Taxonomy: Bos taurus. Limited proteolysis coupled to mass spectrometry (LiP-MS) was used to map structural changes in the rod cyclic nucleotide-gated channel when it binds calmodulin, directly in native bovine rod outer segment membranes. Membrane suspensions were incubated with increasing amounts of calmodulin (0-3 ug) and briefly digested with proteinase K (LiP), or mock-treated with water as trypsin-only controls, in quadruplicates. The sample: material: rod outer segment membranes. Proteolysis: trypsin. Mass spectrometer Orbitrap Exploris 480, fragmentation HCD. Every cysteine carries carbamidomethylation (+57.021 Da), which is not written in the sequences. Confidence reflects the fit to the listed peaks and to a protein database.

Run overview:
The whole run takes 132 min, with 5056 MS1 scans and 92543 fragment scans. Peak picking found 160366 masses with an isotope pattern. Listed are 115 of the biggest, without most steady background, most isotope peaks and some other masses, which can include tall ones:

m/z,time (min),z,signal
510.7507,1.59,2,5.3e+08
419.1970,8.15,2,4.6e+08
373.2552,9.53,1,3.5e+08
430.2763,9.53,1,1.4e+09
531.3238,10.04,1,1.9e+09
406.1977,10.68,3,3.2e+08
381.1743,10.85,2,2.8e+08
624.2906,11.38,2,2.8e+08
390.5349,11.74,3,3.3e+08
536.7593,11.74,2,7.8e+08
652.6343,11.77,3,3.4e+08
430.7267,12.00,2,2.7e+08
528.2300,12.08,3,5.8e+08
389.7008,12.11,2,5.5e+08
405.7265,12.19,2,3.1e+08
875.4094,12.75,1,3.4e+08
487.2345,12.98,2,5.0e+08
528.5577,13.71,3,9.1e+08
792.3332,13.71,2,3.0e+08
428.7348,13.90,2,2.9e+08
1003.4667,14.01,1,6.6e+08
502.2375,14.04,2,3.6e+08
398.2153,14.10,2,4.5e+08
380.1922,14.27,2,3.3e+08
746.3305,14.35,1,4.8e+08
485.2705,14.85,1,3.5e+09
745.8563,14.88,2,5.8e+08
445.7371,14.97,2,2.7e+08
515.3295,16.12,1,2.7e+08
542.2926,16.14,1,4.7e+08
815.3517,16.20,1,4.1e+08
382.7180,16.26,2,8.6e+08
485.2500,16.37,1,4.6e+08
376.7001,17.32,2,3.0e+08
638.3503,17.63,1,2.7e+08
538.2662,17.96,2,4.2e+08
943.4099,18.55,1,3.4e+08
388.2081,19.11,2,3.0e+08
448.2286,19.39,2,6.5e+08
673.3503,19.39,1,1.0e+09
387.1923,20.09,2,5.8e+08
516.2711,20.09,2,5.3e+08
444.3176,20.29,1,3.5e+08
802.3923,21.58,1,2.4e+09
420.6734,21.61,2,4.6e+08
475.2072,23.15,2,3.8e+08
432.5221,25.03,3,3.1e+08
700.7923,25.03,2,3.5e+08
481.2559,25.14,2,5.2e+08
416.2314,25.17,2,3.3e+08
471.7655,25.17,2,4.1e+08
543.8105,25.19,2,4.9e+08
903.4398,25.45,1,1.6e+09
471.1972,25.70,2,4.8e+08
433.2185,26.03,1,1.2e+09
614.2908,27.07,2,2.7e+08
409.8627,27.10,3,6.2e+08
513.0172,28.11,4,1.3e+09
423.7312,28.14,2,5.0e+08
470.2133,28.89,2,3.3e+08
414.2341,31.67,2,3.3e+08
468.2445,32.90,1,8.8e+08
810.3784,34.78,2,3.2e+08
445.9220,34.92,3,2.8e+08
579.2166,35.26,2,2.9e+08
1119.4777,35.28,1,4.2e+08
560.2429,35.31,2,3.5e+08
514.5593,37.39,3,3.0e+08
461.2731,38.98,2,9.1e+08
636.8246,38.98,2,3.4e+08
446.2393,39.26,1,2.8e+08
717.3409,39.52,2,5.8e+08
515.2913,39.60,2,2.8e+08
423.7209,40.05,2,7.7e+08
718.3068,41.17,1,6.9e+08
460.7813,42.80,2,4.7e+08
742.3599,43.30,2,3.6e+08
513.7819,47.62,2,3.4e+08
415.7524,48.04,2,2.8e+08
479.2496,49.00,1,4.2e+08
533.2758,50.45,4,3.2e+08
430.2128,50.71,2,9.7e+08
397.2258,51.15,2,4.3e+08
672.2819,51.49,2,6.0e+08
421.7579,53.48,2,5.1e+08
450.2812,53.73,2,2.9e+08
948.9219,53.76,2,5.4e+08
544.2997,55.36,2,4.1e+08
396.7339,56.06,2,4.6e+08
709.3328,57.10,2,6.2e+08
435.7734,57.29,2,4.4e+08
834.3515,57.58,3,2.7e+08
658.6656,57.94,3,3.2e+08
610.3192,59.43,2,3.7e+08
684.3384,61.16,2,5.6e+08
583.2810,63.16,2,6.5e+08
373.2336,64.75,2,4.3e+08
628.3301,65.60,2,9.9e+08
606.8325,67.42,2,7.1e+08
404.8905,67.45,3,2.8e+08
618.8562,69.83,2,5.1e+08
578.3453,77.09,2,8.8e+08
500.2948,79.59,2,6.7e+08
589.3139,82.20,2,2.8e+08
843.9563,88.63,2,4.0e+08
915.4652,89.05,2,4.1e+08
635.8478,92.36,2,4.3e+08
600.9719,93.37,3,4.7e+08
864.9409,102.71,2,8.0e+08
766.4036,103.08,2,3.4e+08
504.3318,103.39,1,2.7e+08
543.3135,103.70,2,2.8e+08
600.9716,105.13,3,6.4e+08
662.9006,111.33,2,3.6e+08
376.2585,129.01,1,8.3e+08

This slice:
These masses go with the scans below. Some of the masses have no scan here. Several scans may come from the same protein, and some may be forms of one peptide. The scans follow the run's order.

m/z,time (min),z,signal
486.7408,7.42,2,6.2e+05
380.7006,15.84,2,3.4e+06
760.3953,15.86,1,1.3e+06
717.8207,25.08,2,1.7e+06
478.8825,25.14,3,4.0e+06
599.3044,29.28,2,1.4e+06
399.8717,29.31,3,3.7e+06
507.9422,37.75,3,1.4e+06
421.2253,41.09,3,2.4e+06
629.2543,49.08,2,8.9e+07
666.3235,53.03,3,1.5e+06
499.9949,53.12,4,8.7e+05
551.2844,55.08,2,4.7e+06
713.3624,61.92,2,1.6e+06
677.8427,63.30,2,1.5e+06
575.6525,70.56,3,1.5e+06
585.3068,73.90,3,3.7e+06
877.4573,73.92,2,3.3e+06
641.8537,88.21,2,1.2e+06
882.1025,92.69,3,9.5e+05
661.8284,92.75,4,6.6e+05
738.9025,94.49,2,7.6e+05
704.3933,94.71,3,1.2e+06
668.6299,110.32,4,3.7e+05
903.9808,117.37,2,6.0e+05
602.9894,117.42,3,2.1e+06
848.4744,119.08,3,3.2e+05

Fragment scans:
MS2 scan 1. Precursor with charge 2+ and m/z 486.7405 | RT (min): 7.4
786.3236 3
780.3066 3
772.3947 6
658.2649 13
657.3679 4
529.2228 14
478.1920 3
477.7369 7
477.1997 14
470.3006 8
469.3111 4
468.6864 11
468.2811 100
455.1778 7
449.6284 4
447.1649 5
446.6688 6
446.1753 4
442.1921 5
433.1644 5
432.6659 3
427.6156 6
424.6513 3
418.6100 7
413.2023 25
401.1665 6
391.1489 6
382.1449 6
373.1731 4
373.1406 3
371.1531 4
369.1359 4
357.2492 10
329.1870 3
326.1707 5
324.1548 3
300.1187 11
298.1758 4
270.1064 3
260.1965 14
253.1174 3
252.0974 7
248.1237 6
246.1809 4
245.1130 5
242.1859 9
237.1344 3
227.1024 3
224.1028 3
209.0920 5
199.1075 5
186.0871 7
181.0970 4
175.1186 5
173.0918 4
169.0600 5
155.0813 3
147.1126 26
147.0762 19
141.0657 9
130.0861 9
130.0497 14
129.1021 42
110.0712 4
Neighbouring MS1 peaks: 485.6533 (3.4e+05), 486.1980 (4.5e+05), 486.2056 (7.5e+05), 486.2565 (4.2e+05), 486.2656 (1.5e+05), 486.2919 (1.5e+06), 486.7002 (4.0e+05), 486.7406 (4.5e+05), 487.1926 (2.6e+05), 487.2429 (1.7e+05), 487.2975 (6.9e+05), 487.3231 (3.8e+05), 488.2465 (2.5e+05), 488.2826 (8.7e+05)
Likeliest peptide: EADERPAGK
Assignment confidence: very likely
Alternative assignments: none found
Protein: Myoferlin (MYOF, F1N3I4)
Peak identities: y1-H2O = 129.1021, y1-NH3 = 130.0861, y1 = 147.1126, a2 = 173.0918, y6++ = 329.1870, precursor-H2O++ = 477.7369, y6 = 657.3679, y7 = 772.3947

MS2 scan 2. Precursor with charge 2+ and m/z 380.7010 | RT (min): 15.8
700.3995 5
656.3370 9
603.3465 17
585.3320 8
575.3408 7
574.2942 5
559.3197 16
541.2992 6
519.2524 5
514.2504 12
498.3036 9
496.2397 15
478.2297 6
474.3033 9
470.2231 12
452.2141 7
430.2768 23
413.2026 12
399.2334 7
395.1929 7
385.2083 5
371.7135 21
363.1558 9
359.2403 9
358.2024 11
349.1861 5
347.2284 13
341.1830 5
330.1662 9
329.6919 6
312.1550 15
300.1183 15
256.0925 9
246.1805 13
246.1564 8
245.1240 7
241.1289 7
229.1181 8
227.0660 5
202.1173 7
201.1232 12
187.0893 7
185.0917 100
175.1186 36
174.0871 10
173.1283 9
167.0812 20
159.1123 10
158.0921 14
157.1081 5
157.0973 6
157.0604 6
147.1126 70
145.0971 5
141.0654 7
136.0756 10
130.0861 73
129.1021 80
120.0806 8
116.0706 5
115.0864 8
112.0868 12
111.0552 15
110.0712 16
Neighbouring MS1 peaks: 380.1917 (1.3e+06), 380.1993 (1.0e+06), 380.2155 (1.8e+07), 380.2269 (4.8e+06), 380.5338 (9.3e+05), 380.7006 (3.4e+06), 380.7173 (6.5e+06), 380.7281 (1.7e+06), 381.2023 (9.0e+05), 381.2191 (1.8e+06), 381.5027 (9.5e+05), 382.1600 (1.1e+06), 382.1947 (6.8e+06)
Likeliest peptide: NSEALAR
Assignment confidence: very likely
Alternative assignments: none found
Protein: Integrin alpha-V (ITGAV, P80746)
Peak identities: imm(R-NH3) = 112.0868, y1-H2O = 157.1081, y1-NH3 = 158.0921, a2 = 174.0871, y1 = 175.1186, y2 = 246.1564, y3 = 359.2403, y4 = 430.2768, y5 = 559.3197

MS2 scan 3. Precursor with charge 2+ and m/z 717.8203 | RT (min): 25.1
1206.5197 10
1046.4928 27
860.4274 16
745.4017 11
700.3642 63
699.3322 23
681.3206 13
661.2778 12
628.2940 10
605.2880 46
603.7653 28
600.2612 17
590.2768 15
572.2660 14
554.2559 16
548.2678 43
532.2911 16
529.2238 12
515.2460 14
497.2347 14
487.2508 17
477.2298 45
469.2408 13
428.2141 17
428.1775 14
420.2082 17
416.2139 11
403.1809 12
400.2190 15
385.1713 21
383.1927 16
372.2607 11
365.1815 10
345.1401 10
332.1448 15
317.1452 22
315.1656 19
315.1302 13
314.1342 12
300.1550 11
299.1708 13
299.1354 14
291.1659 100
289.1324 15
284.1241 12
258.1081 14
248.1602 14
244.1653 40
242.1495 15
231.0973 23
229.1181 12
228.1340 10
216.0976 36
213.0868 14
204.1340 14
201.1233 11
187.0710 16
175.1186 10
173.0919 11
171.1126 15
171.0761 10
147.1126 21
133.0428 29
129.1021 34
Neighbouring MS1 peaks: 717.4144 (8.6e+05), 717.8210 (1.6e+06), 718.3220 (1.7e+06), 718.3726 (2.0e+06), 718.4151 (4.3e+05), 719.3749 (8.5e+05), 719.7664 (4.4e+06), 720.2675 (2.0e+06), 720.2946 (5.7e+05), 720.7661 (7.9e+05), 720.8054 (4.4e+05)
Likeliest peptide: LDCGEDNVCKPK
Assignment confidence: near certain
Alternative assignments: none found
Protein: Integrin alpha-V (ITGAV, P80746)
Peak identities: y1-H2O = 129.1021, imm(C(cam)) = 133.0428, y1 = 147.1126, a2 = 201.1233, b2 = 229.1181, y2 = 244.1653, y3 = 372.2607, y4 = 532.2911, y10++ = 603.7653, y11++ = 661.2778, y6 = 745.4017, y7 = 860.4274, y9 = 1046.4928, y10 = 1206.5197

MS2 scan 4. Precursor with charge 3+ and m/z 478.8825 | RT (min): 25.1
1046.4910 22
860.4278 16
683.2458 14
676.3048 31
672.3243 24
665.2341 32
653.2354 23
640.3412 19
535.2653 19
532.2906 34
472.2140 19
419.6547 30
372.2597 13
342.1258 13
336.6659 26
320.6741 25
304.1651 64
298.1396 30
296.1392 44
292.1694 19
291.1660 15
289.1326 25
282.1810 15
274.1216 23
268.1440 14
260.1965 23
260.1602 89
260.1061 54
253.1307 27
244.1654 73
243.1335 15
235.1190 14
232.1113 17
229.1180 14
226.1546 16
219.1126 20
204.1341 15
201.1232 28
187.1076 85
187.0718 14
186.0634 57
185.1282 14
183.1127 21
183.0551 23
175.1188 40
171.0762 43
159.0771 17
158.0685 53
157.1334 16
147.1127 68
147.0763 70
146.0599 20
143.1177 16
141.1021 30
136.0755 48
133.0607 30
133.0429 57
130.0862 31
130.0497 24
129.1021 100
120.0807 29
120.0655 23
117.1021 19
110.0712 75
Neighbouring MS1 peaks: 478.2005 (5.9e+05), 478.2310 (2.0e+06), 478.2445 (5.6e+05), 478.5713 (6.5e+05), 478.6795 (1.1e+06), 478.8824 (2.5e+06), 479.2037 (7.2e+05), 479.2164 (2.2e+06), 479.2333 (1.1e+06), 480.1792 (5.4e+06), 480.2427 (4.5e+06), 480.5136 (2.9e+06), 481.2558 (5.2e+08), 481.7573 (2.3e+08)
Same neutral mass as scan 3, in a different charge state and at about the same time. Recurring here: scan 3's b2, y1, y2, y3, y4, y7 and y9.
Likeliest peptide: LDCGEDNVCKPK
Assignment confidence: very likely
Alternative assignments: none found
Protein: Integrin alpha-V (ITGAV, P80746)
Peak identities: y1-H2O = 129.1021, y1-NH3 = 130.0862, imm(C(cam)) = 133.0429, y1 = 147.1127, a2 = 201.1232, y2-H2O = 226.1546, b2 = 229.1180, y2 = 244.1654, y3 = 372.2597, y4 = 532.2906, y7 = 860.4278, y9 = 1046.4910

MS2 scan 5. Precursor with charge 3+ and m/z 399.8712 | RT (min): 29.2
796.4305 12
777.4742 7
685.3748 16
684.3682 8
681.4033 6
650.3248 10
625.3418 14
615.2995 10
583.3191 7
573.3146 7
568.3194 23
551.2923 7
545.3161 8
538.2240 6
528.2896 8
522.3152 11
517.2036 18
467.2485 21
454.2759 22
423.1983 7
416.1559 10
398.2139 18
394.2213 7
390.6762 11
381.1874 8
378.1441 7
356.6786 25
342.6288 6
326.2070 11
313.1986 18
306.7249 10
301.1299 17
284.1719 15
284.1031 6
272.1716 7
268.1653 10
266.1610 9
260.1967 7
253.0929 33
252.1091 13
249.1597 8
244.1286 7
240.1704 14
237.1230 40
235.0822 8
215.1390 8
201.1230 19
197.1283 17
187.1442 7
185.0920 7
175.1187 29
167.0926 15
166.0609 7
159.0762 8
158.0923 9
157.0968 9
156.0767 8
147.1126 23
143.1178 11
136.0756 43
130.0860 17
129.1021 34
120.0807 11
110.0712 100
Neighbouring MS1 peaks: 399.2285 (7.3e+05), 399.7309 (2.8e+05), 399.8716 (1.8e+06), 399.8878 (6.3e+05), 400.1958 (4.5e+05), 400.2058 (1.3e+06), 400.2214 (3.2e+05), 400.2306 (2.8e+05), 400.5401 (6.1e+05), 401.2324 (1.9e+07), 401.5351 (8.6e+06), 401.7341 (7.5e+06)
Likeliest peptide: TYHDIGLNHK
Assignment confidence: near certain
Alternative assignments: none found
Protein: Protein NDRG3 (NDRG3, A7MB28)
Peak identities: imm(H) = 110.0712, y1-H2O = 129.1021, y1-NH3 = 130.0860, imm(Y) = 136.0756, y1 = 147.1126, a2 = 237.1230, y2-H2O = 266.1610, y2 = 284.1719, y3-NH3 = 381.1874, y3 = 398.2139, internal YHD = 416.1559, internal HDIG = 423.1983, y8++ = 467.2485, b4 = 517.2036, y5-NH3 = 551.2923, y5 = 568.3194, y6 = 681.4033, y7 = 796.4305

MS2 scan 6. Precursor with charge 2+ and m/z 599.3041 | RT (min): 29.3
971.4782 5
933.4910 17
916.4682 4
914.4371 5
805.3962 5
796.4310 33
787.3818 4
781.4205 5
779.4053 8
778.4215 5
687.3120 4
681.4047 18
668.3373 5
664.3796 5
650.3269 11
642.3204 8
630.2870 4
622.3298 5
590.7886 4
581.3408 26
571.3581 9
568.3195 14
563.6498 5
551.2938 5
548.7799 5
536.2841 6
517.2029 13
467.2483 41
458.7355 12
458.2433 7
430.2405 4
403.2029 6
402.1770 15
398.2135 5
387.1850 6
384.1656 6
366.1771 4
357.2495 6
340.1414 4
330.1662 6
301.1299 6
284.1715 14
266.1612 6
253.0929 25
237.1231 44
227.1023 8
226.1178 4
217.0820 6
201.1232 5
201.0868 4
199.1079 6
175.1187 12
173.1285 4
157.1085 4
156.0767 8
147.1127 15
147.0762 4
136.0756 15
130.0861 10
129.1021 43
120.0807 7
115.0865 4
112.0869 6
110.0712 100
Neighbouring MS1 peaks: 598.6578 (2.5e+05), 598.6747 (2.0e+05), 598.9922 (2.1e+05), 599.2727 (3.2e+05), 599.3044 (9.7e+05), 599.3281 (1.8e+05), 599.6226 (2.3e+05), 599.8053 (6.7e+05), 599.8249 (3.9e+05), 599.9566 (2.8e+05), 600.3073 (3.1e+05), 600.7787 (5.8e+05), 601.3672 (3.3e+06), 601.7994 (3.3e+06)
The same neutral mass as scan 5, at another charge and at about the same time. The peaks in common include scan 5's b4, y1, y2, y3, y5, y6, y7 and y8++.
Likeliest peptide: TYHDIGLNHK
Assignment confidence: near certain
Alternative assignments: none found
Protein: Protein NDRG3 (NDRG3, A7MB28)
Peak identities: imm(H) = 110.0712, y1-H2O = 129.1021, y1-NH3 = 130.0861, imm(Y) = 136.0756, y1 = 147.1127, a2 = 237.1231, internal HD = 253.0929, y2-H2O = 266.1612, y2 = 284.1715, internal YH = 301.1299, internal HDI = 366.1771, b3-H2O = 384.1656, y3 = 398.2135, b3 = 402.1770, y8-H2O++ = 458.2433, y8-NH3++ = 458.7355, y8++ = 467.2483, b4 = 517.2029, y9++ = 548.7799, y5-NH3 = 551.2938, y5 = 568.3195, precursor-NH3++ = 590.7886, b5 = 630.2870, y6-NH3 = 664.3796, y6 = 681.4047, b6 = 687.3120, y7-H2O = 778.4215, y7-NH3 = 779.4053, y7 = 796.4310, b8 = 914.4371, y8-NH3 = 916.4682, y8 = 933.4910

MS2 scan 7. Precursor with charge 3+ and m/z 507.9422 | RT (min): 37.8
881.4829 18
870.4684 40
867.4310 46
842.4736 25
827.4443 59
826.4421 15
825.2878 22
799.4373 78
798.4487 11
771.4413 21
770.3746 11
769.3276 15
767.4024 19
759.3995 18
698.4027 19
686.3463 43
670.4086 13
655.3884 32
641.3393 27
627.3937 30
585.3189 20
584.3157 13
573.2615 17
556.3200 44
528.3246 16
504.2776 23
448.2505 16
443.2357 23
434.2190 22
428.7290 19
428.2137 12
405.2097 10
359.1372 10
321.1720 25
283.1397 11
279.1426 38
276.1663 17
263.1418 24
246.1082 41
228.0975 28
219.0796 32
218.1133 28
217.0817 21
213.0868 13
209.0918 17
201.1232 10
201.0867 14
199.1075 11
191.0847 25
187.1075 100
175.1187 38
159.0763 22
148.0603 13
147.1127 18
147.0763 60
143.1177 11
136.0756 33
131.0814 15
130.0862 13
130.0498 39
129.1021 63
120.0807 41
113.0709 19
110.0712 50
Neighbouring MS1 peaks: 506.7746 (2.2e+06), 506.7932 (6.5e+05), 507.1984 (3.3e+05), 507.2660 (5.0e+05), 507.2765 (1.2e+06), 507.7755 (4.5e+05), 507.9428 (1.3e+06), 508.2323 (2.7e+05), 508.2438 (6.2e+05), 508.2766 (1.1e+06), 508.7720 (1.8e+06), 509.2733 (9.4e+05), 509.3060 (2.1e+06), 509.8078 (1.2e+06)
Likeliest peptide: RTQGLVPEHVETR
Assignment confidence: near certain
Alternative assignments: none found
Protein: Myoferlin (MYOF, F1N3I4)
Peak identities: imm(H) = 110.0712, y1 = 175.1187, y2 = 276.1663, y5++ = 321.1720, y3 = 405.2097, y7++ = 434.2190, b4 = 443.2357, y4 = 504.2776, a5 = 528.3246, b5 = 556.3200, a6 = 627.3937, y5 = 641.3393, b6 = 655.3884, y6 = 770.3746, y7 = 867.4310, b8 = 881.4829

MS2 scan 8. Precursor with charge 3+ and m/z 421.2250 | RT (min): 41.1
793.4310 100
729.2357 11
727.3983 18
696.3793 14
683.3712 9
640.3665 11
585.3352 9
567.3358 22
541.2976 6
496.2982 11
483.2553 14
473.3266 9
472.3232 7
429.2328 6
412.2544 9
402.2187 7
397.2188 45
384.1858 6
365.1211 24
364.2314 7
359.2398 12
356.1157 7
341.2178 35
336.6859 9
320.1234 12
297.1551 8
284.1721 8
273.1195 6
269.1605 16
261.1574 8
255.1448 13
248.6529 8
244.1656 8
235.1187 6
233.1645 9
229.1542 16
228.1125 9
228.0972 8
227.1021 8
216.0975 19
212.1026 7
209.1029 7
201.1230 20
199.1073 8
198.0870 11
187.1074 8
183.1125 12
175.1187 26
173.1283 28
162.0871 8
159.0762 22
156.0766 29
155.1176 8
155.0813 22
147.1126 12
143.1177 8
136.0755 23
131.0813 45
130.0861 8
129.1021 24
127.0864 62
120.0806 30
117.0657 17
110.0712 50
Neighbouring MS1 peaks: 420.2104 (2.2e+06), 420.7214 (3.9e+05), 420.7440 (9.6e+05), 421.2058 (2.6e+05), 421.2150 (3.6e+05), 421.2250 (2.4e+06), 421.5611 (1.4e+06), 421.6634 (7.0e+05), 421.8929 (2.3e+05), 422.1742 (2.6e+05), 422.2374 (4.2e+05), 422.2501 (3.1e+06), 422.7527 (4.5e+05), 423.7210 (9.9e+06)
Likeliest peptide: GPGGTVPEAHLAR
Assignment confidence: near certain
Alternative assignments: none found
Protein: Myoferlin (MYOF, F1N3I4)
Peak identities: imm(H) = 110.0712, a2 = 127.0864, b2 = 155.0813, y1 = 175.1187, internal GGT-H2O = 198.0870, b3 = 212.1026, internal GGT = 216.0975, y4++ = 248.6529, y5++ = 284.1721, y3 = 359.2398, y7++ = 397.2188, y12+++ = 402.2187, y4 = 496.2982, y5 = 567.3358, y6 = 696.3793, y7 = 793.4310

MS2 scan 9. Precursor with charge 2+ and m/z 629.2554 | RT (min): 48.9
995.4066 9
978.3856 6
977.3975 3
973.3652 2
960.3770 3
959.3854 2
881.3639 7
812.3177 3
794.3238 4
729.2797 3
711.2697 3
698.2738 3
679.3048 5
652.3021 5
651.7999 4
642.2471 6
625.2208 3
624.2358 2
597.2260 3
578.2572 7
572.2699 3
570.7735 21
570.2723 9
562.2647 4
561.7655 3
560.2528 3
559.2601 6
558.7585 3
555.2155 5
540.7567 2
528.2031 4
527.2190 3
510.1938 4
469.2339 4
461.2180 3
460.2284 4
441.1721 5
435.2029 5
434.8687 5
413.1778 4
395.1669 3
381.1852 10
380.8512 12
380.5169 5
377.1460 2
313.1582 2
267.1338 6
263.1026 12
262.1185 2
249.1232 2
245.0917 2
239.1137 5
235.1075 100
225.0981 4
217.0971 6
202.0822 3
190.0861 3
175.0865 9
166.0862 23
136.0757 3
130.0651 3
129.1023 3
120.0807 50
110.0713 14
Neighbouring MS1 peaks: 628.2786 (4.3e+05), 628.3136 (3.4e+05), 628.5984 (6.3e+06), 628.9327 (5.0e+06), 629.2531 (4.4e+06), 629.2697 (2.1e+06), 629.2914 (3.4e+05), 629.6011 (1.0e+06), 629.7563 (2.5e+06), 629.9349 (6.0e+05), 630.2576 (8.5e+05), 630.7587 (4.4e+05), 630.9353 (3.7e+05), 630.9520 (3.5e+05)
Likeliest peptide: no reliable match

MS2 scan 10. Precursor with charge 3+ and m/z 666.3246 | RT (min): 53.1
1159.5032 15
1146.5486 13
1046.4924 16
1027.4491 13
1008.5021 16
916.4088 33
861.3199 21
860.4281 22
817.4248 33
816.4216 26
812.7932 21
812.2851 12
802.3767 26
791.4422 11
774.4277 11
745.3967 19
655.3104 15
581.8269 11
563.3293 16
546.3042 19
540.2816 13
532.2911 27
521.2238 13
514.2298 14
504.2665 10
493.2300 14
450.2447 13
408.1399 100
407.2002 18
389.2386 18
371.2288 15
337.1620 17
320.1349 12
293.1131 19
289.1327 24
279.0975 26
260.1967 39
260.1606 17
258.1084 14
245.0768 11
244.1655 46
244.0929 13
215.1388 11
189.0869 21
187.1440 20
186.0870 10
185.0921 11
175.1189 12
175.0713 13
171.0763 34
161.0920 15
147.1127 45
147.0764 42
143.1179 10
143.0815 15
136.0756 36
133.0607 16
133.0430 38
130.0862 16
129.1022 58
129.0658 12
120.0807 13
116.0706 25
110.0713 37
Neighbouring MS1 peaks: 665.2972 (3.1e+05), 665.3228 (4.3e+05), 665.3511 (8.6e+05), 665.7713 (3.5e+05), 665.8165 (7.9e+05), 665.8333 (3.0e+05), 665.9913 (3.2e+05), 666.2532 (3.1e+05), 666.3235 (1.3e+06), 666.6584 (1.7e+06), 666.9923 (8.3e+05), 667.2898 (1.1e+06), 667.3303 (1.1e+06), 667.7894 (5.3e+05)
Against scan 3, this peptide measures about 562.33 Da heavier. The peaks in common include that scan's y1, y2, y4, y6, y7 and y9. Shifted by that mass: that scan's b2 to 791.4422 (b7 here).
Likeliest peptide: QAHILLDCGEDNVCKPK
Assignment confidence: near certain
Alternative assignments: none found
Protein: Integrin alpha-V (ITGAV, P80746)
Peak identities: imm(H) = 110.0713, y1-H2O = 129.1022, y1-NH3 = 130.0862, imm(C(cam)) = 133.0430, y1 = 147.1127, y2 = 244.1655, b3-NH3 = 320.1349, b3 = 337.1620, b4 = 450.2447, y4 = 532.2911, b5-NH3 = 546.3042, b5 = 563.3293, y6 = 745.3967, b7 = 791.4422, y7 = 860.4281, b9 = 1008.5021, y9 = 1046.4924

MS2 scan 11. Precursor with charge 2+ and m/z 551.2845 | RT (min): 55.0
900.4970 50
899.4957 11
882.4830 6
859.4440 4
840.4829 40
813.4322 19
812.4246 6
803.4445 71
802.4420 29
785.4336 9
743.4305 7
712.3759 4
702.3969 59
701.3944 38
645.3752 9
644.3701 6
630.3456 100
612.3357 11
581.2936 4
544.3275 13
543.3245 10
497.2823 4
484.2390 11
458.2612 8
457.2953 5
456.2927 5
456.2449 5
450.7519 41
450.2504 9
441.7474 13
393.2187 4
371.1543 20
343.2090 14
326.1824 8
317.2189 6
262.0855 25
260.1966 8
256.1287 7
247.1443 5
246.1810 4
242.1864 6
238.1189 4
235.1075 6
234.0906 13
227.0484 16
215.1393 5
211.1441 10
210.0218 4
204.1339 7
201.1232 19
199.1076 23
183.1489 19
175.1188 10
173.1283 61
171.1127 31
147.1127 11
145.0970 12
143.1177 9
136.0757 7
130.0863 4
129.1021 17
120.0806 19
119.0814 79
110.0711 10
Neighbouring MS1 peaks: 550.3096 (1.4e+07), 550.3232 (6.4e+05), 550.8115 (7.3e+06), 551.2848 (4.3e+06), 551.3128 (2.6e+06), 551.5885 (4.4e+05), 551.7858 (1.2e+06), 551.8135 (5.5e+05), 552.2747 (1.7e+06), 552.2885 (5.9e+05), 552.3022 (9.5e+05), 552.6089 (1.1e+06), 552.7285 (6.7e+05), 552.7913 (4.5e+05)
Likeliest peptide: TCPLPGTDLK
Assignment confidence: near certain
Alternative assignments: none found
Protein: Integrin alpha-V (ITGAV, P80746)
Peak identities: y1-H2O = 129.1021, y1-NH3 = 130.0863, y1 = 147.1127, a2 = 234.0906, internal PGT-H2O = 238.1189, y2-H2O = 242.1864, internal PGT = 256.1287, y2 = 260.1966, b2 = 262.0855, internal PGTD = 371.1543, y4-H2O = 458.2612, internal PGTDL = 484.2390, internal PLPGTD = 581.2936, y6-H2O = 612.3357, y6 = 630.3456, y7 = 743.4305, y8 = 840.4829

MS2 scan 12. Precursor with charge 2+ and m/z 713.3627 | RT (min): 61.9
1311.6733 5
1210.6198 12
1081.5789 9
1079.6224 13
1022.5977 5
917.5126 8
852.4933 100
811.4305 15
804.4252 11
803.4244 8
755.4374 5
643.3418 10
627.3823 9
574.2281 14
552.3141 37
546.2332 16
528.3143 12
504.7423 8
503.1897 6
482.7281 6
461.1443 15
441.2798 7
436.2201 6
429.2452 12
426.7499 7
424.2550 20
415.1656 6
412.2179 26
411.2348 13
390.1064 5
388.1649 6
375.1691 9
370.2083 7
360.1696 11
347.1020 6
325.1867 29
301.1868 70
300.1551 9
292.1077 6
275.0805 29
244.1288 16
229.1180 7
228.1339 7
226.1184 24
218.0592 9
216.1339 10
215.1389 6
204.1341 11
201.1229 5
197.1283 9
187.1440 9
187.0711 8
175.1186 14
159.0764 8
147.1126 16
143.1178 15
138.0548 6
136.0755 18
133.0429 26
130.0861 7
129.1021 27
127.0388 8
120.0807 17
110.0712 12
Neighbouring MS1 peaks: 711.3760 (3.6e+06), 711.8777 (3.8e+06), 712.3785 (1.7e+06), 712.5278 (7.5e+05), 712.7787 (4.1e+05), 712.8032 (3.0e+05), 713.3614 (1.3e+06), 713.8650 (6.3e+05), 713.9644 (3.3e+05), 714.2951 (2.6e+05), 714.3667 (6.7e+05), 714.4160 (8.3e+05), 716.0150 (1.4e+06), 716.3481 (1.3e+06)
Likeliest peptide: ADCGGLPQVVQPGK
Assignment confidence: near certain
Alternative assignments: none found
Protein: Protein NDRG3 (NDRG3, A7MB28)
Peak identities: y1-H2O = 129.1021, y1-NH3 = 130.0861, imm(C(cam)) = 133.0429, y1 = 147.1126, a2 = 159.0764, b2 = 187.0711, y2 = 204.1341, internal GGL = 228.1339, internal CGG = 275.0805, y3 = 301.1868, internal PQV = 325.1867, b3 = 347.1020, internal CGGL = 388.1649, internal DCGG = 390.1064, y4-H2O = 411.2348, y4-NH3 = 412.2179, internal PQVV = 424.2550, y8++ = 426.7499, y4 = 429.2452, b5 = 461.1443, y5 = 528.3143, a6 = 546.2332, internal PQVVQ = 552.3141, b6 = 574.2281, y6 = 627.3823, y7 = 755.4374, y8 = 852.4933, y10 = 1022.5977, y11 = 1079.6224

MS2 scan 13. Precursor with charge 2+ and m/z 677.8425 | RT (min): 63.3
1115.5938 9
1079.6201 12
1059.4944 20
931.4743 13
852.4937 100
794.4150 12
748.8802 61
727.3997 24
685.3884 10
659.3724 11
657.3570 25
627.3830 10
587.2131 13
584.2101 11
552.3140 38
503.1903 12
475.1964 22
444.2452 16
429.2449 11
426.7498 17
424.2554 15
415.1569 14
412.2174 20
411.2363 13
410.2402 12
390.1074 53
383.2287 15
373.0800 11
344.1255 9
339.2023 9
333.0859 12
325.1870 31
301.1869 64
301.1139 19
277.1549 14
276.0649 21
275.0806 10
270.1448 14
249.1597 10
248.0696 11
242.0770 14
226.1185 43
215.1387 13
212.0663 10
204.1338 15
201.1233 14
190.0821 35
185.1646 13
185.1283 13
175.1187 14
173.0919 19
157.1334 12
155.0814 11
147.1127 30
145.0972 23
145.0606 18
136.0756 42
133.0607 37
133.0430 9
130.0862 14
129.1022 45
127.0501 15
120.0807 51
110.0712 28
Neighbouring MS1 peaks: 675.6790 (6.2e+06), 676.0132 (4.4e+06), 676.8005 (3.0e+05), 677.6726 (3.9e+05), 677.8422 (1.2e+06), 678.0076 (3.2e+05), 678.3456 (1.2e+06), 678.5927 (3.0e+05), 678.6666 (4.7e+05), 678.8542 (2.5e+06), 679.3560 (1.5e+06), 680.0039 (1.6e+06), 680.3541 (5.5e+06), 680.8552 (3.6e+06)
Against scan 12, this peptide measures about 71.04 Da lighter. The peaks in common include that scan's y1, y2, y3, y4, y6, y8, y8++ and y11. Moved by the same mass: scan 12's b3 to 276.0649 (b2 here), b5 to 390.1074 (b4 here), b6 to 503.1903 (b5 here).
Likeliest peptide: DCGGLPQVVQPGK
Assignment confidence: near certain
Alternative assignments: none found
Protein: Protein NDRG3 (NDRG3, A7MB28)
Peak identities: y1-H2O = 129.1022, y1-NH3 = 130.0862, imm(C(cam)) = 133.0430, y1 = 147.1127, y2 = 204.1338, a2 = 248.0696, internal CGG = 275.0806, b2 = 276.0649, y3 = 301.1869, internal PQV = 325.1870, b3 = 333.0859, internal LPQ = 339.2023, b4 = 390.1074, y4-H2O = 411.2363, y4-NH3 = 412.2174, internal PQVV = 424.2554, y8++ = 426.7498, y4 = 429.2449, a5 = 475.1964, b5 = 503.1903, internal PQVVQ = 552.3140, y6 = 627.3830, y8 = 852.4937, y11 = 1079.6201

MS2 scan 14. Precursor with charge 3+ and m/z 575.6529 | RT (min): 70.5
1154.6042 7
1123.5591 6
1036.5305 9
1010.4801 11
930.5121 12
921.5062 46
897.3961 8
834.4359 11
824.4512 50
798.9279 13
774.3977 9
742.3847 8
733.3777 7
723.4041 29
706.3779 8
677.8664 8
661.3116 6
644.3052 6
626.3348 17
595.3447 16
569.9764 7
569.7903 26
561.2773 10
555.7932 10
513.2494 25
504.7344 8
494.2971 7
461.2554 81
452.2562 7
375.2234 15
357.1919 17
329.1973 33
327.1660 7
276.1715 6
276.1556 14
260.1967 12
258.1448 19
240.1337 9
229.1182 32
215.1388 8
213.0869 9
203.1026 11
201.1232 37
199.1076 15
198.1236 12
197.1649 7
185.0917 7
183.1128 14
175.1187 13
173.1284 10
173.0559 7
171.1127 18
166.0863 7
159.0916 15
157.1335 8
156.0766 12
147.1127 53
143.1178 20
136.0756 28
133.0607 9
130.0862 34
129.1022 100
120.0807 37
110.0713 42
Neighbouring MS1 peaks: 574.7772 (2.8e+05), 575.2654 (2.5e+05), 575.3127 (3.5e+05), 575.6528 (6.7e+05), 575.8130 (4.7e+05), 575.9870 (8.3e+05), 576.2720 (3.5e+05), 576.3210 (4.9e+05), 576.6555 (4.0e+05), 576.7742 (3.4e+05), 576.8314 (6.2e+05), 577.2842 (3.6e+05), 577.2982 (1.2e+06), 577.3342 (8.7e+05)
Likeliest peptide: KLESISHDDLLVVEK
Assignment confidence: near certain
Alternative assignments: none found
Protein: Myoferlin (MYOF, F1N3I4)
Peak identities: imm(H) = 110.0713, y1-H2O = 129.1022, y1-NH3 = 130.0862, y1 = 147.1127, y2-H2O = 258.1448, y2 = 276.1556, y3 = 375.2234, b9-NH3++ = 504.7344, b9++ = 513.2494, b10-NH3++ = 561.2773, b10++ = 569.7903, precursor-NH3+++ = 569.9764, b11++ = 626.3348, y12++ = 677.8664, y13-H2O++ = 733.3777, y13++ = 742.3847, y14++ = 798.9279, y8 = 930.5121, y10 = 1154.6042
Probably mixed in: LDPTQTSFLK/2 at m/z 575.31, with b2 = 229.1182, y2 = 260.1967, y4 = 494.2971, y5 = 595.3447, y6 = 723.4041, y7 = 824.4512, y8 = 921.5062, y9 = 1036.5305

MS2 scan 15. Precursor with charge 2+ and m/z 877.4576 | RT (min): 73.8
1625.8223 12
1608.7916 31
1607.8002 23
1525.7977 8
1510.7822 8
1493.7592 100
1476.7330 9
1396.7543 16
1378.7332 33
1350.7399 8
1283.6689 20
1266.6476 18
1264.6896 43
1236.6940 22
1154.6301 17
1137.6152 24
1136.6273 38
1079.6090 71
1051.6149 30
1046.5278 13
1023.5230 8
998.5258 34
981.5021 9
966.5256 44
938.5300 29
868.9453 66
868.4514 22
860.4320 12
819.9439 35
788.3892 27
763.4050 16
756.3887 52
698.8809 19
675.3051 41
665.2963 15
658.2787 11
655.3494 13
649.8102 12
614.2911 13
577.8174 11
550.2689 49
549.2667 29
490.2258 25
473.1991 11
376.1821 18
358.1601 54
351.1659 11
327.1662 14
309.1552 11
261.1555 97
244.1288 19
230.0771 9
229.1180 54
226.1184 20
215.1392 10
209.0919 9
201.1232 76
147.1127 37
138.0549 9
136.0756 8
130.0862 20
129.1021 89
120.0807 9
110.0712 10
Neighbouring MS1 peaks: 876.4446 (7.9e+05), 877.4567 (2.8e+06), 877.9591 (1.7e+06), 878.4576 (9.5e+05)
Likeliest peptide: DLEIERPILGQNDNK
Assignment confidence: near certain
Alternative assignments: none found
Protein: Protein NDRG3 (NDRG3, A7MB28)
Peak identities: y1-H2O = 129.1021, y1-NH3 = 130.0862, y1 = 147.1127, a2 = 201.1232, b2 = 229.1180, internal ND = 230.0771, y2-NH3 = 244.1288, y2 = 261.1555, b3 = 358.1601, y3 = 376.1821, y4-NH3 = 473.1991, y4 = 490.2258, y10++ = 577.8174, y6-NH3 = 658.2787, y6 = 675.3051, y12++ = 698.8809, b6 = 756.3887, y13++ = 763.4050, y7 = 788.3892, y14++ = 819.9439, precursor-H2O++ = 868.4514, precursor-NH3++ = 868.9453, a8 = 938.5300, b8 = 966.5256, y9-NH3 = 981.5021, y9 = 998.5258, a9 = 1051.6149, b9 = 1079.6090, b10 = 1136.6273, y10 = 1154.6301, a11 = 1236.6940, b11 = 1264.6896, y11-NH3 = 1266.6476, y11 = 1283.6689, a12 = 1350.7399, b12 = 1378.7332, y12 = 1396.7543, b13-NH3 = 1476.7330, b13 = 1493.7592, y13 = 1525.7977, b14 = 1607.8002, b14 13C = 1608.7916

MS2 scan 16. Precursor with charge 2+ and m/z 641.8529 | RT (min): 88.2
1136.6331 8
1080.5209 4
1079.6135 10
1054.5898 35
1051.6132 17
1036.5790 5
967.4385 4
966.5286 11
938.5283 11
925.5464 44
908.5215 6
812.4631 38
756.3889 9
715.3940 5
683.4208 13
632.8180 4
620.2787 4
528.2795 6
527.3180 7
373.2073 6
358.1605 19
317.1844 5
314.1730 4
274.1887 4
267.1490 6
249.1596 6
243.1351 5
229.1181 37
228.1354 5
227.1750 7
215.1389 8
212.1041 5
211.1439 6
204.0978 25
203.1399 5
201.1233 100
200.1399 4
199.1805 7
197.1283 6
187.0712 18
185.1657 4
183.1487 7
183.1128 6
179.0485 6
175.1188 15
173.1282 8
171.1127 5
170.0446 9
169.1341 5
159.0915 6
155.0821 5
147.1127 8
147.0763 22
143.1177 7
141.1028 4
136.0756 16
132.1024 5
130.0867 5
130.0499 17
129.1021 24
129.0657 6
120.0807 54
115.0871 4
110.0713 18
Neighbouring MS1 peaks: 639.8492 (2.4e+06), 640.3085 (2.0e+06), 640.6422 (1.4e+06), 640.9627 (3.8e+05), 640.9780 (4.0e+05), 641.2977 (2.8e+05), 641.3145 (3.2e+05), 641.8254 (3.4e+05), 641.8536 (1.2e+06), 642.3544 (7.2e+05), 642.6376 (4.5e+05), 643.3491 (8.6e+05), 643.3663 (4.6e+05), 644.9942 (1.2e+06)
Relative to scan 15, the neutral mass is about 471.21 Da lighter. Recurring here: scan 15's b2, b3, b6, b8, b9 and b10. Moved by the same mass: that scan's y6 to 204.0978 (y2 here), y7 to 317.1844 (y3 here), y9 to 527.3180 (y5 here), y10 to 683.4208 (y6 here), y11 to 812.4631 (y7 here).
Likeliest peptide: DLEIERPILGQ
Assignment confidence: near certain
Alternative assignments: none found
Protein: Protein NDRG3 (NDRG3, A7MB28)
Peak identities: y1-H2O = 129.0657, y1-NH3 = 130.0499, internal LG-CO = 143.1177, y1 = 147.0763, internal LG = 171.1127, internal PI-CO = 183.1487, y2-NH3 = 187.0712, internal IL-CO = 199.1805, a2 = 201.1233, y2 = 204.0978, internal PI = 211.1439, internal LE-CO = 215.1389, internal IL = 227.1750, b2 = 229.1181, internal LE = 243.1351, y3 = 317.1844, b3 = 358.1605, y5 = 527.3180, internal EIER = 528.2795, y6 = 683.4208, b6 = 756.3889, y7 = 812.4631, y8-NH3 = 908.5215, y8 = 925.5464, a8 = 938.5283, b8 = 966.5286, y9-H2O = 1036.5790, a9 = 1051.6132, y9 = 1054.5898, b9 = 1079.6135, b10 = 1136.6331

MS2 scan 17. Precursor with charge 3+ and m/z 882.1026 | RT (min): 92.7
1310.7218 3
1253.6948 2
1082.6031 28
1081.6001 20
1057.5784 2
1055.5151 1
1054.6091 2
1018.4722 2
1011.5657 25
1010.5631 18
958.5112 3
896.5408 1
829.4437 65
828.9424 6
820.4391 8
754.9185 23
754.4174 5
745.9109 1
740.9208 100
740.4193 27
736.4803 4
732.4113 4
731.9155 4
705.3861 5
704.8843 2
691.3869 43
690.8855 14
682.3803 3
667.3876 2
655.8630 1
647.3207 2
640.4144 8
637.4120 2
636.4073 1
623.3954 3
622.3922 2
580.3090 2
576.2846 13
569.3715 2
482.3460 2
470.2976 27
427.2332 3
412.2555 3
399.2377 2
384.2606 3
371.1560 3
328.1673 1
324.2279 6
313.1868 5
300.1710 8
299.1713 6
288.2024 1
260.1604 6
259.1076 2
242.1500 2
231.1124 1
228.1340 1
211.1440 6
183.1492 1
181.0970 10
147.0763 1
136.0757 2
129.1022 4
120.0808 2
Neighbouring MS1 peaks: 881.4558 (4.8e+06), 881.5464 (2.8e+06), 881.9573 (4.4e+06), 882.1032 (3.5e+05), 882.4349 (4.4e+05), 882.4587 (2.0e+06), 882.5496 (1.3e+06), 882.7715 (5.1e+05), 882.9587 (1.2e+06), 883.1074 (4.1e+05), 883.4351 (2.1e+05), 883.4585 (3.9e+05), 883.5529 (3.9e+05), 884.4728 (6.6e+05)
Likeliest peptide: YKENPETEEDVGPVVQHIYELR
Assignment confidence: very likely
Alternative assignments: none found
Protein: Integrin alpha-V (ITGAV, P80746)
Peak identities: imm(Y) = 136.0757, y2 = 288.2024, y3-H2O = 399.2377, y4 = 580.3090, y11++ = 655.8630, y7 = 958.5112, y18++ = 1055.5151, y8 = 1057.5784, y10 = 1253.6948, y11 = 1310.7218

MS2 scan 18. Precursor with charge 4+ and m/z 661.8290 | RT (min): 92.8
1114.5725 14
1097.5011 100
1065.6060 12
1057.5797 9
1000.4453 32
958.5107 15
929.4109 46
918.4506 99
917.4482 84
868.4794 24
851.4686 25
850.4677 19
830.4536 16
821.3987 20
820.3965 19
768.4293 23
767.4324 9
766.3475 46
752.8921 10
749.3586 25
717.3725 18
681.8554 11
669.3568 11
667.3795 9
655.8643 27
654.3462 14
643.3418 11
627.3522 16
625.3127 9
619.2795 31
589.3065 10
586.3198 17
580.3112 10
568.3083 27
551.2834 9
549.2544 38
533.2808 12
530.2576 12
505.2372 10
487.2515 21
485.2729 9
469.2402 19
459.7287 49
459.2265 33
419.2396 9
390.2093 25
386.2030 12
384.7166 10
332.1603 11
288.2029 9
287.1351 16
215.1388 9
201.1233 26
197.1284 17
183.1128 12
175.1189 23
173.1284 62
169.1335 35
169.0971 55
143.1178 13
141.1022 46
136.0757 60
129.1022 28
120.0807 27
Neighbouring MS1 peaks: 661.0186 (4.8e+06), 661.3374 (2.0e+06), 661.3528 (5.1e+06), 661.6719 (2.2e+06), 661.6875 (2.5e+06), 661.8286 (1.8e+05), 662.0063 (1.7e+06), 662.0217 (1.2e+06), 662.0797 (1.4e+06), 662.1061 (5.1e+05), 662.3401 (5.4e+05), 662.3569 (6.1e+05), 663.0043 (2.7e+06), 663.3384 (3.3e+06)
The same neutral mass as scan 17, in a different charge state and at about the same time. Recurring here: that scan's y2, y4, y7, y8 and y11++.
Likeliest peptide: YKENPETEEDVGPVVQHIYELR
Assignment confidence: very likely
Alternative assignments: none found
Protein: Integrin alpha-V (ITGAV, P80746)
Peak identities: imm(Y) = 136.0757, y1 = 175.1189, y2 = 288.2029, y4 = 580.3112, y10++ = 627.3522, y11++ = 655.8643, y6 = 830.4536, y7 = 958.5107, y8 = 1057.5797
Probably mixed in: TVTNAVVTVPAYFNDSQR/3 at m/z 661.34, with b2 = 201.1233, y3 = 390.2093, b5 = 487.2515, y4 = 505.2372, b6 = 586.3198, y5 = 619.2795, y6 = 766.3475, y7 = 929.4109, y8 = 1000.4453, y9 = 1097.5011

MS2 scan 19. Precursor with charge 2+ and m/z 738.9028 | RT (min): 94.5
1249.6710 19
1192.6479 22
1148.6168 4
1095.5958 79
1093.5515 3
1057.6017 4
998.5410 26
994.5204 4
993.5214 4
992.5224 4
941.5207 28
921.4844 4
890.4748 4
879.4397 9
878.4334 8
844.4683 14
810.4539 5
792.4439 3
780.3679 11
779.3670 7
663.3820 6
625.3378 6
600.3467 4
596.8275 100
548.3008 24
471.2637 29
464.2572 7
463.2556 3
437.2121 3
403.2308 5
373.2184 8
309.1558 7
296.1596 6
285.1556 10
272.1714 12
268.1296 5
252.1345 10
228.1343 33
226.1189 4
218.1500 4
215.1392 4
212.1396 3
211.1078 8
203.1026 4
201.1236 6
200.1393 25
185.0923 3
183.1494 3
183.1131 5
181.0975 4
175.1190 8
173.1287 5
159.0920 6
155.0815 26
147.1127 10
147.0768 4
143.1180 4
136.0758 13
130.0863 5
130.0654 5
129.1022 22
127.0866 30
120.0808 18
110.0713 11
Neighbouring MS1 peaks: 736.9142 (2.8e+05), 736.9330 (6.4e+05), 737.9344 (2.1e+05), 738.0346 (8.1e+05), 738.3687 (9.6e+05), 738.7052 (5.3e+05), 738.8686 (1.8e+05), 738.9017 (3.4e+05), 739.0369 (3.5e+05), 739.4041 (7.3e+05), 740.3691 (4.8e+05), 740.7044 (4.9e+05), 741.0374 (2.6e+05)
Likeliest peptide: NLGPPGPPFNITPR
Assignment confidence: near certain
Alternative assignments: none found
Protein: Myoferlin (MYOF, F1N3I4)
Peak identities: imm(F) = 120.0808, internal GP-CO = 127.0866, internal GP = 155.0815, y1 = 175.1190, a2 = 200.1393, b2-NH3 = 211.1078, internal IT = 215.1392, b2 = 228.1343, internal GPP = 252.1345, b3-NH3 = 268.1296, y2 = 272.1714, b3 = 285.1556, internal GPPG = 309.1558, y3 = 373.2184, y8++ = 471.2637, y10++ = 548.3008, y11++ = 596.8275, y5 = 600.3467, y12++ = 625.3378, y7 = 844.4683, y8 = 941.5207, y9 = 998.5410, y10 = 1095.5958, y11 = 1192.6479, y12 = 1249.6710

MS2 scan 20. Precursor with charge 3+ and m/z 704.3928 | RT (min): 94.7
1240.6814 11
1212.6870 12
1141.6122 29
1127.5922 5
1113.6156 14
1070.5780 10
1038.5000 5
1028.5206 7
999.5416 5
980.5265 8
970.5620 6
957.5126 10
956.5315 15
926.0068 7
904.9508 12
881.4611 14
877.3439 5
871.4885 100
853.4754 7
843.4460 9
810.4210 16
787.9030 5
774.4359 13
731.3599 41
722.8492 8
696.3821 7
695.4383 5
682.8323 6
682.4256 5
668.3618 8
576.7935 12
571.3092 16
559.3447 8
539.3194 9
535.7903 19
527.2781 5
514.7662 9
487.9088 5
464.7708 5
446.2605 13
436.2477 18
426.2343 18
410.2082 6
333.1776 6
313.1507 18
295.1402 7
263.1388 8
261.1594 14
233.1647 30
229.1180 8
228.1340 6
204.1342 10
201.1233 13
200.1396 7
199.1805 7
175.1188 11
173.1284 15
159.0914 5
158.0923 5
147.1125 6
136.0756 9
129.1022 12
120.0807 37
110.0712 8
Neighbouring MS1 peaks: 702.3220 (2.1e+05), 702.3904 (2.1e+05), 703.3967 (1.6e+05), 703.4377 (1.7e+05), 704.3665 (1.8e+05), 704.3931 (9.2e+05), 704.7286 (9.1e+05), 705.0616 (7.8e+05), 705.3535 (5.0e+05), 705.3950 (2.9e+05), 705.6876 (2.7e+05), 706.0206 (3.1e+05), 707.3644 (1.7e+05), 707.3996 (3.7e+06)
Likeliest peptide: IFNGRPTGLNAVPSQILEGK
Assignment confidence: near certain
Alternative assignments: none found
Protein: Integrin alpha-V (ITGAV, P80746)
Peak identities: imm(F) = 120.0807, y1-H2O = 129.1022, y1 = 147.1125, internal LN-CO = 200.1396, y2 = 204.1342, internal LN = 228.1340, a2 = 233.1647, b2 = 261.1594, internal PSQ-H2O = 295.1402, internal PSQ = 313.1507, y3 = 333.1776, internal PSQI = 426.2343, y8++ = 436.2477, y4 = 446.2605, b10-NH3++ = 527.2781, b10++ = 535.7903, internal PSQIL = 539.3194, y5 = 559.3447, b11++ = 571.3092, internal PSQILE = 668.3618, y7 = 774.4359, b8 = 843.4460, y8-H2O = 853.4754, y8 = 871.4885, y18++ = 926.0068, b9 = 956.5315, y9 = 970.5620, y19++ = 999.5416, b10 = 1070.5780, a11 = 1113.6156, b11 = 1141.6122, a12 = 1212.6870, b12 = 1240.6814

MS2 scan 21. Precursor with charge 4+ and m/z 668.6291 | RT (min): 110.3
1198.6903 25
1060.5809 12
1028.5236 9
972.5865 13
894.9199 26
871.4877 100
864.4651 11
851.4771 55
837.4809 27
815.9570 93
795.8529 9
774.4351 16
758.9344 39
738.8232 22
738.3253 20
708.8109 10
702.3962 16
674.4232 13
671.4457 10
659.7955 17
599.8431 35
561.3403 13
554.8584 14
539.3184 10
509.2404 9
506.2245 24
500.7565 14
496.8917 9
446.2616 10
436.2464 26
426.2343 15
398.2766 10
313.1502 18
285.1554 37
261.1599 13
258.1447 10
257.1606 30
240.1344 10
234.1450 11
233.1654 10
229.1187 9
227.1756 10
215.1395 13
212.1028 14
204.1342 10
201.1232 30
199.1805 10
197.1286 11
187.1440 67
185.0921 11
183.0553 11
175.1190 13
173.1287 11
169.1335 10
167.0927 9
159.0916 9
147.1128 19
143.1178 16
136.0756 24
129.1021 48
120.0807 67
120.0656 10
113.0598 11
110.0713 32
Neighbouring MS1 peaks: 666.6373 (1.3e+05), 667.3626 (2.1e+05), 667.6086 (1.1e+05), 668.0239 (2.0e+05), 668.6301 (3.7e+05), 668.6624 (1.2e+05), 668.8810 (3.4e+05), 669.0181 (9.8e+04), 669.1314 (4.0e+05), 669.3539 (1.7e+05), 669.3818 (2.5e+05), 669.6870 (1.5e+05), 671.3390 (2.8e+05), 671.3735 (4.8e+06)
Against scan 20, this peptide measures about 560.33 Da heavier. The peaks in common include that scan's y1, y2, y4, y7, y8 and y8++. Moved by the same mass, divided by the ion's charge: that scan's b10++ to 815.9570 (b15++ here), b11++ to 851.4771 (b16++ here).
Likeliest peptide: KGIVYIFNGRPTGLNAVPSQILEGK
Assignment confidence: near certain
Alternative assignments: none found
Protein: Integrin alpha-V (ITGAV, P80746)
Peak identities: imm(F) = 120.0807, y1-H2O = 129.1021, imm(Y) = 136.0756, y1 = 147.1128, y3++ = 167.0927, y2 = 204.1342, internal GLN = 285.1554, internal PSQ = 313.1502, b4 = 398.2766, internal PSQI = 426.2343, y8++ = 436.2464, y4 = 446.2616, internal PSQIL = 539.3184, b5 = 561.3403, b6 = 674.4232, b13++ = 702.3962, b14++ = 758.9344, y7 = 774.4351, b15++ = 815.9570, b16++ = 851.4771, y8 = 871.4877

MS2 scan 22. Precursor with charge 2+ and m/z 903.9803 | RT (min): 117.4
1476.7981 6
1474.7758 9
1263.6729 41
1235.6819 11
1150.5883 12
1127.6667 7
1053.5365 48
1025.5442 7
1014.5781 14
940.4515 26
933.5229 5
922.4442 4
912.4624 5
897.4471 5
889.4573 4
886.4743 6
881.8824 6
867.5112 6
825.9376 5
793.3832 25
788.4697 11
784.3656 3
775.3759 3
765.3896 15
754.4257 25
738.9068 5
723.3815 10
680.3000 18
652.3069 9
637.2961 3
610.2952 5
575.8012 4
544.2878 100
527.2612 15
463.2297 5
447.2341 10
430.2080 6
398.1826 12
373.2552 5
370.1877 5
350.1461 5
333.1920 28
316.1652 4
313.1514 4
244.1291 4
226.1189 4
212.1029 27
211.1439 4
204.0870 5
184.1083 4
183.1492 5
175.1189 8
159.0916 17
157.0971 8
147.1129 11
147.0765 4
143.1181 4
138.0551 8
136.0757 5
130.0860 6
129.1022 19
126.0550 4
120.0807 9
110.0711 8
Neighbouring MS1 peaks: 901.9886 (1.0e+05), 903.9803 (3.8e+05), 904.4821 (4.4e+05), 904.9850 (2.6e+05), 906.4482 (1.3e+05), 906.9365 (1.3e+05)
Likeliest peptide: GVSSPDHIFLPIPNWK
Assignment confidence: near certain
Alternative assignments: none found
Protein: Integrin alpha-V (ITGAV, P80746)
Peak identities: imm(H) = 110.0711, imm(F) = 120.0807, a2 = 129.1022, y1-NH3 = 130.0860, y1 = 147.1129, b2 = 157.0971, imm(W) = 159.0916, internal LP-CO = 183.1492, internal PN-CO = 184.1083, internal LP = 211.1439, internal PN = 212.1029, b3-H2O = 226.1189, b3 = 244.1291, b4-H2O = 313.1514, y2-NH3 = 316.1652, y2 = 333.1920, internal PDH = 350.1461, internal PNW = 398.1826, y3-NH3 = 430.2080, y3 = 447.2341, internal PDHI = 463.2297, y4-NH3 = 527.2612, y4 = 544.2878, b11++ = 575.8012, internal PDHIF = 610.2952, a7 = 652.3069, b7 = 680.3000, internal PDHIFL = 723.3815, y12++ = 738.9068, y6 = 754.4257, a8 = 765.3896, b8-H2O = 775.3759, b8 = 793.3832, y14++ = 825.9376, y7 = 867.5112, a9 = 912.4624, b9-H2O = 922.4442, b9 = 940.4515, y8 = 1014.5781, a10 = 1025.5442, b10 = 1053.5365, y9 = 1127.6667, b11 = 1150.5883, a12 = 1235.6819, b12 = 1263.6729, b14 = 1474.7758, y12 = 1476.7981

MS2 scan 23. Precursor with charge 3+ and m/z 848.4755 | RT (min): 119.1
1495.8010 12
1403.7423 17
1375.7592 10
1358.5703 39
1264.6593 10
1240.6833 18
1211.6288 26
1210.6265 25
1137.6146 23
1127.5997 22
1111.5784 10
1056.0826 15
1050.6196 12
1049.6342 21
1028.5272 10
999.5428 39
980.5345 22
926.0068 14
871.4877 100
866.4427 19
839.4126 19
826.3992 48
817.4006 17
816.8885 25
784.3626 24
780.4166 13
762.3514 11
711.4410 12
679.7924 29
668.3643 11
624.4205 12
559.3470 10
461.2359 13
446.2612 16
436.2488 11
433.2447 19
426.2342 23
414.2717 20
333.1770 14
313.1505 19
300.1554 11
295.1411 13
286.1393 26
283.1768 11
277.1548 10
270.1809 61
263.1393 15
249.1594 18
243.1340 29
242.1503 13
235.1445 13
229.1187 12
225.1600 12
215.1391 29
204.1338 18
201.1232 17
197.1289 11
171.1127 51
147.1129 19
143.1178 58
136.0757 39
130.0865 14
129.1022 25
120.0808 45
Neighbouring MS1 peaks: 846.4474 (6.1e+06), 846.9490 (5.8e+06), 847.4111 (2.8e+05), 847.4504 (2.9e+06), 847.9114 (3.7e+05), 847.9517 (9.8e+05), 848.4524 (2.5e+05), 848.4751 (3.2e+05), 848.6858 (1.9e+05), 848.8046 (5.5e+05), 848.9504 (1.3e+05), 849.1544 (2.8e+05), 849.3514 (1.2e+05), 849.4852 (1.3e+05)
Against scan 21, the neutral mass is about 128.08 Da lighter. Recurring here: that scan's y1, y2, y4, y8 and y8++.
Likeliest peptide: GIVYIFNGRPTGLNAVPSQILEGK
Assignment confidence: very likely
Alternative assignments: none found
Protein: Integrin alpha-V (ITGAV, P80746)
Peak identities: imm(F) = 120.0808, y1-H2O = 129.1022, y1-NH3 = 130.0865, imm(Y) = 136.0757, a2 = 143.1178, y1 = 147.1129, b2 = 171.1127, internal VP = 197.1289, y2 = 204.1338, internal LE-CO = 215.1391, internal VY-CO = 235.1445, internal QI = 242.1503, internal LE = 243.1340, internal YI-CO = 249.1594, internal VY = 263.1393, b3 = 270.1809, internal YI = 277.1548, internal PSQ-H2O = 295.1411, internal LEG = 300.1554, internal PSQ = 313.1505, y3 = 333.1770, internal PSQI = 426.2342, b4 = 433.2447, y8++ = 436.2488, y4 = 446.2612, y5 = 559.3470, internal PSQILE = 668.3643, y8 = 871.4877, y18++ = 926.0068, y19++ = 999.5428, y20++ = 1056.0826, y21++ = 1137.6146

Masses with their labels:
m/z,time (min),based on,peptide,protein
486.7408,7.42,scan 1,EADERPAGK,MYOF
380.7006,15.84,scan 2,NSEALAR,ITGAV
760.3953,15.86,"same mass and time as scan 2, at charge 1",NSEALAR,ITGAV
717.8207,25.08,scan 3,LDCGEDNVCKPK,ITGAV
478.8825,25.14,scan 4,LDCGEDNVCKPK,ITGAV
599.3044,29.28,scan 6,TYHDIGLNHK,NDRG3
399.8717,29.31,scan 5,TYHDIGLNHK,NDRG3
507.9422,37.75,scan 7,RTQGLVPEHVETR,MYOF
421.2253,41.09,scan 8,GPGGTVPEAHLAR,MYOF
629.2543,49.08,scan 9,no label,-
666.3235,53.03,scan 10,QAHILLDCGEDNVCKPK,ITGAV
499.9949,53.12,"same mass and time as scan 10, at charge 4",QAHILLDCGEDNVCKPK,ITGAV
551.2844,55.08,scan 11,TCPLPGTDLK,ITGAV
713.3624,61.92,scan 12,ADCGGLPQVVQPGK,NDRG3
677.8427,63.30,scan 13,DCGGLPQVVQPGK,NDRG3
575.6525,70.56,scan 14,KLESISHDDLLVVEK,MYOF
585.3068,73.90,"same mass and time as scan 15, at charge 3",DLEIERPILGQNDNK,NDRG3
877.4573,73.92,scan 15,DLEIERPILGQNDNK,NDRG3
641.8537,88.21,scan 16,DLEIERPILGQ,NDRG3
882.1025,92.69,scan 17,YKENPETEEDVGPVVQHIYELR,ITGAV
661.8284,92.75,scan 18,YKENPETEEDVGPVVQHIYELR,ITGAV
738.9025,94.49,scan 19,NLGPPGPPFNITPR,MYOF
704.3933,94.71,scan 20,IFNGRPTGLNAVPSQILEGK,ITGAV
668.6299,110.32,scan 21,KGIVYIFNGRPTGLNAVPSQILEGK,ITGAV
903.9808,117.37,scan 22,GVSSPDHIFLPIPNWK,ITGAV
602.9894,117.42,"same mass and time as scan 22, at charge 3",GVSSPDHIFLPIPNWK,ITGAV
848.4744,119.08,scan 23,GIVYIFNGRPTGLNAVPSQILEGK,ITGAV

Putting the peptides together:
- Scans 1, 7, 8, 14 and 19: 5 peptides of Myoferlin (MYOF, F1N3I4). These scans cover residues 167-179, 552-566, 1717-1729, 1754-1767 and 1961-1969 of its 2045 residues.
- Scans 2, 3, 4, 10, 11, 17, 18, 20, 21, 22 and 23: 9 peptides of Integrin alpha-V (ITGAV, P80746). These scans cover residues 400-424, 490-499, 619-635, 689-695 and 776-813 of its 1048 residues.
- Scans 5, 6, 12, 13, 15 and 16: 5 peptides of Protein NDRG3 (NDRG3, A7MB28). These scans cover residues 59-68, 234-248 and 288-301 of its 375 residues.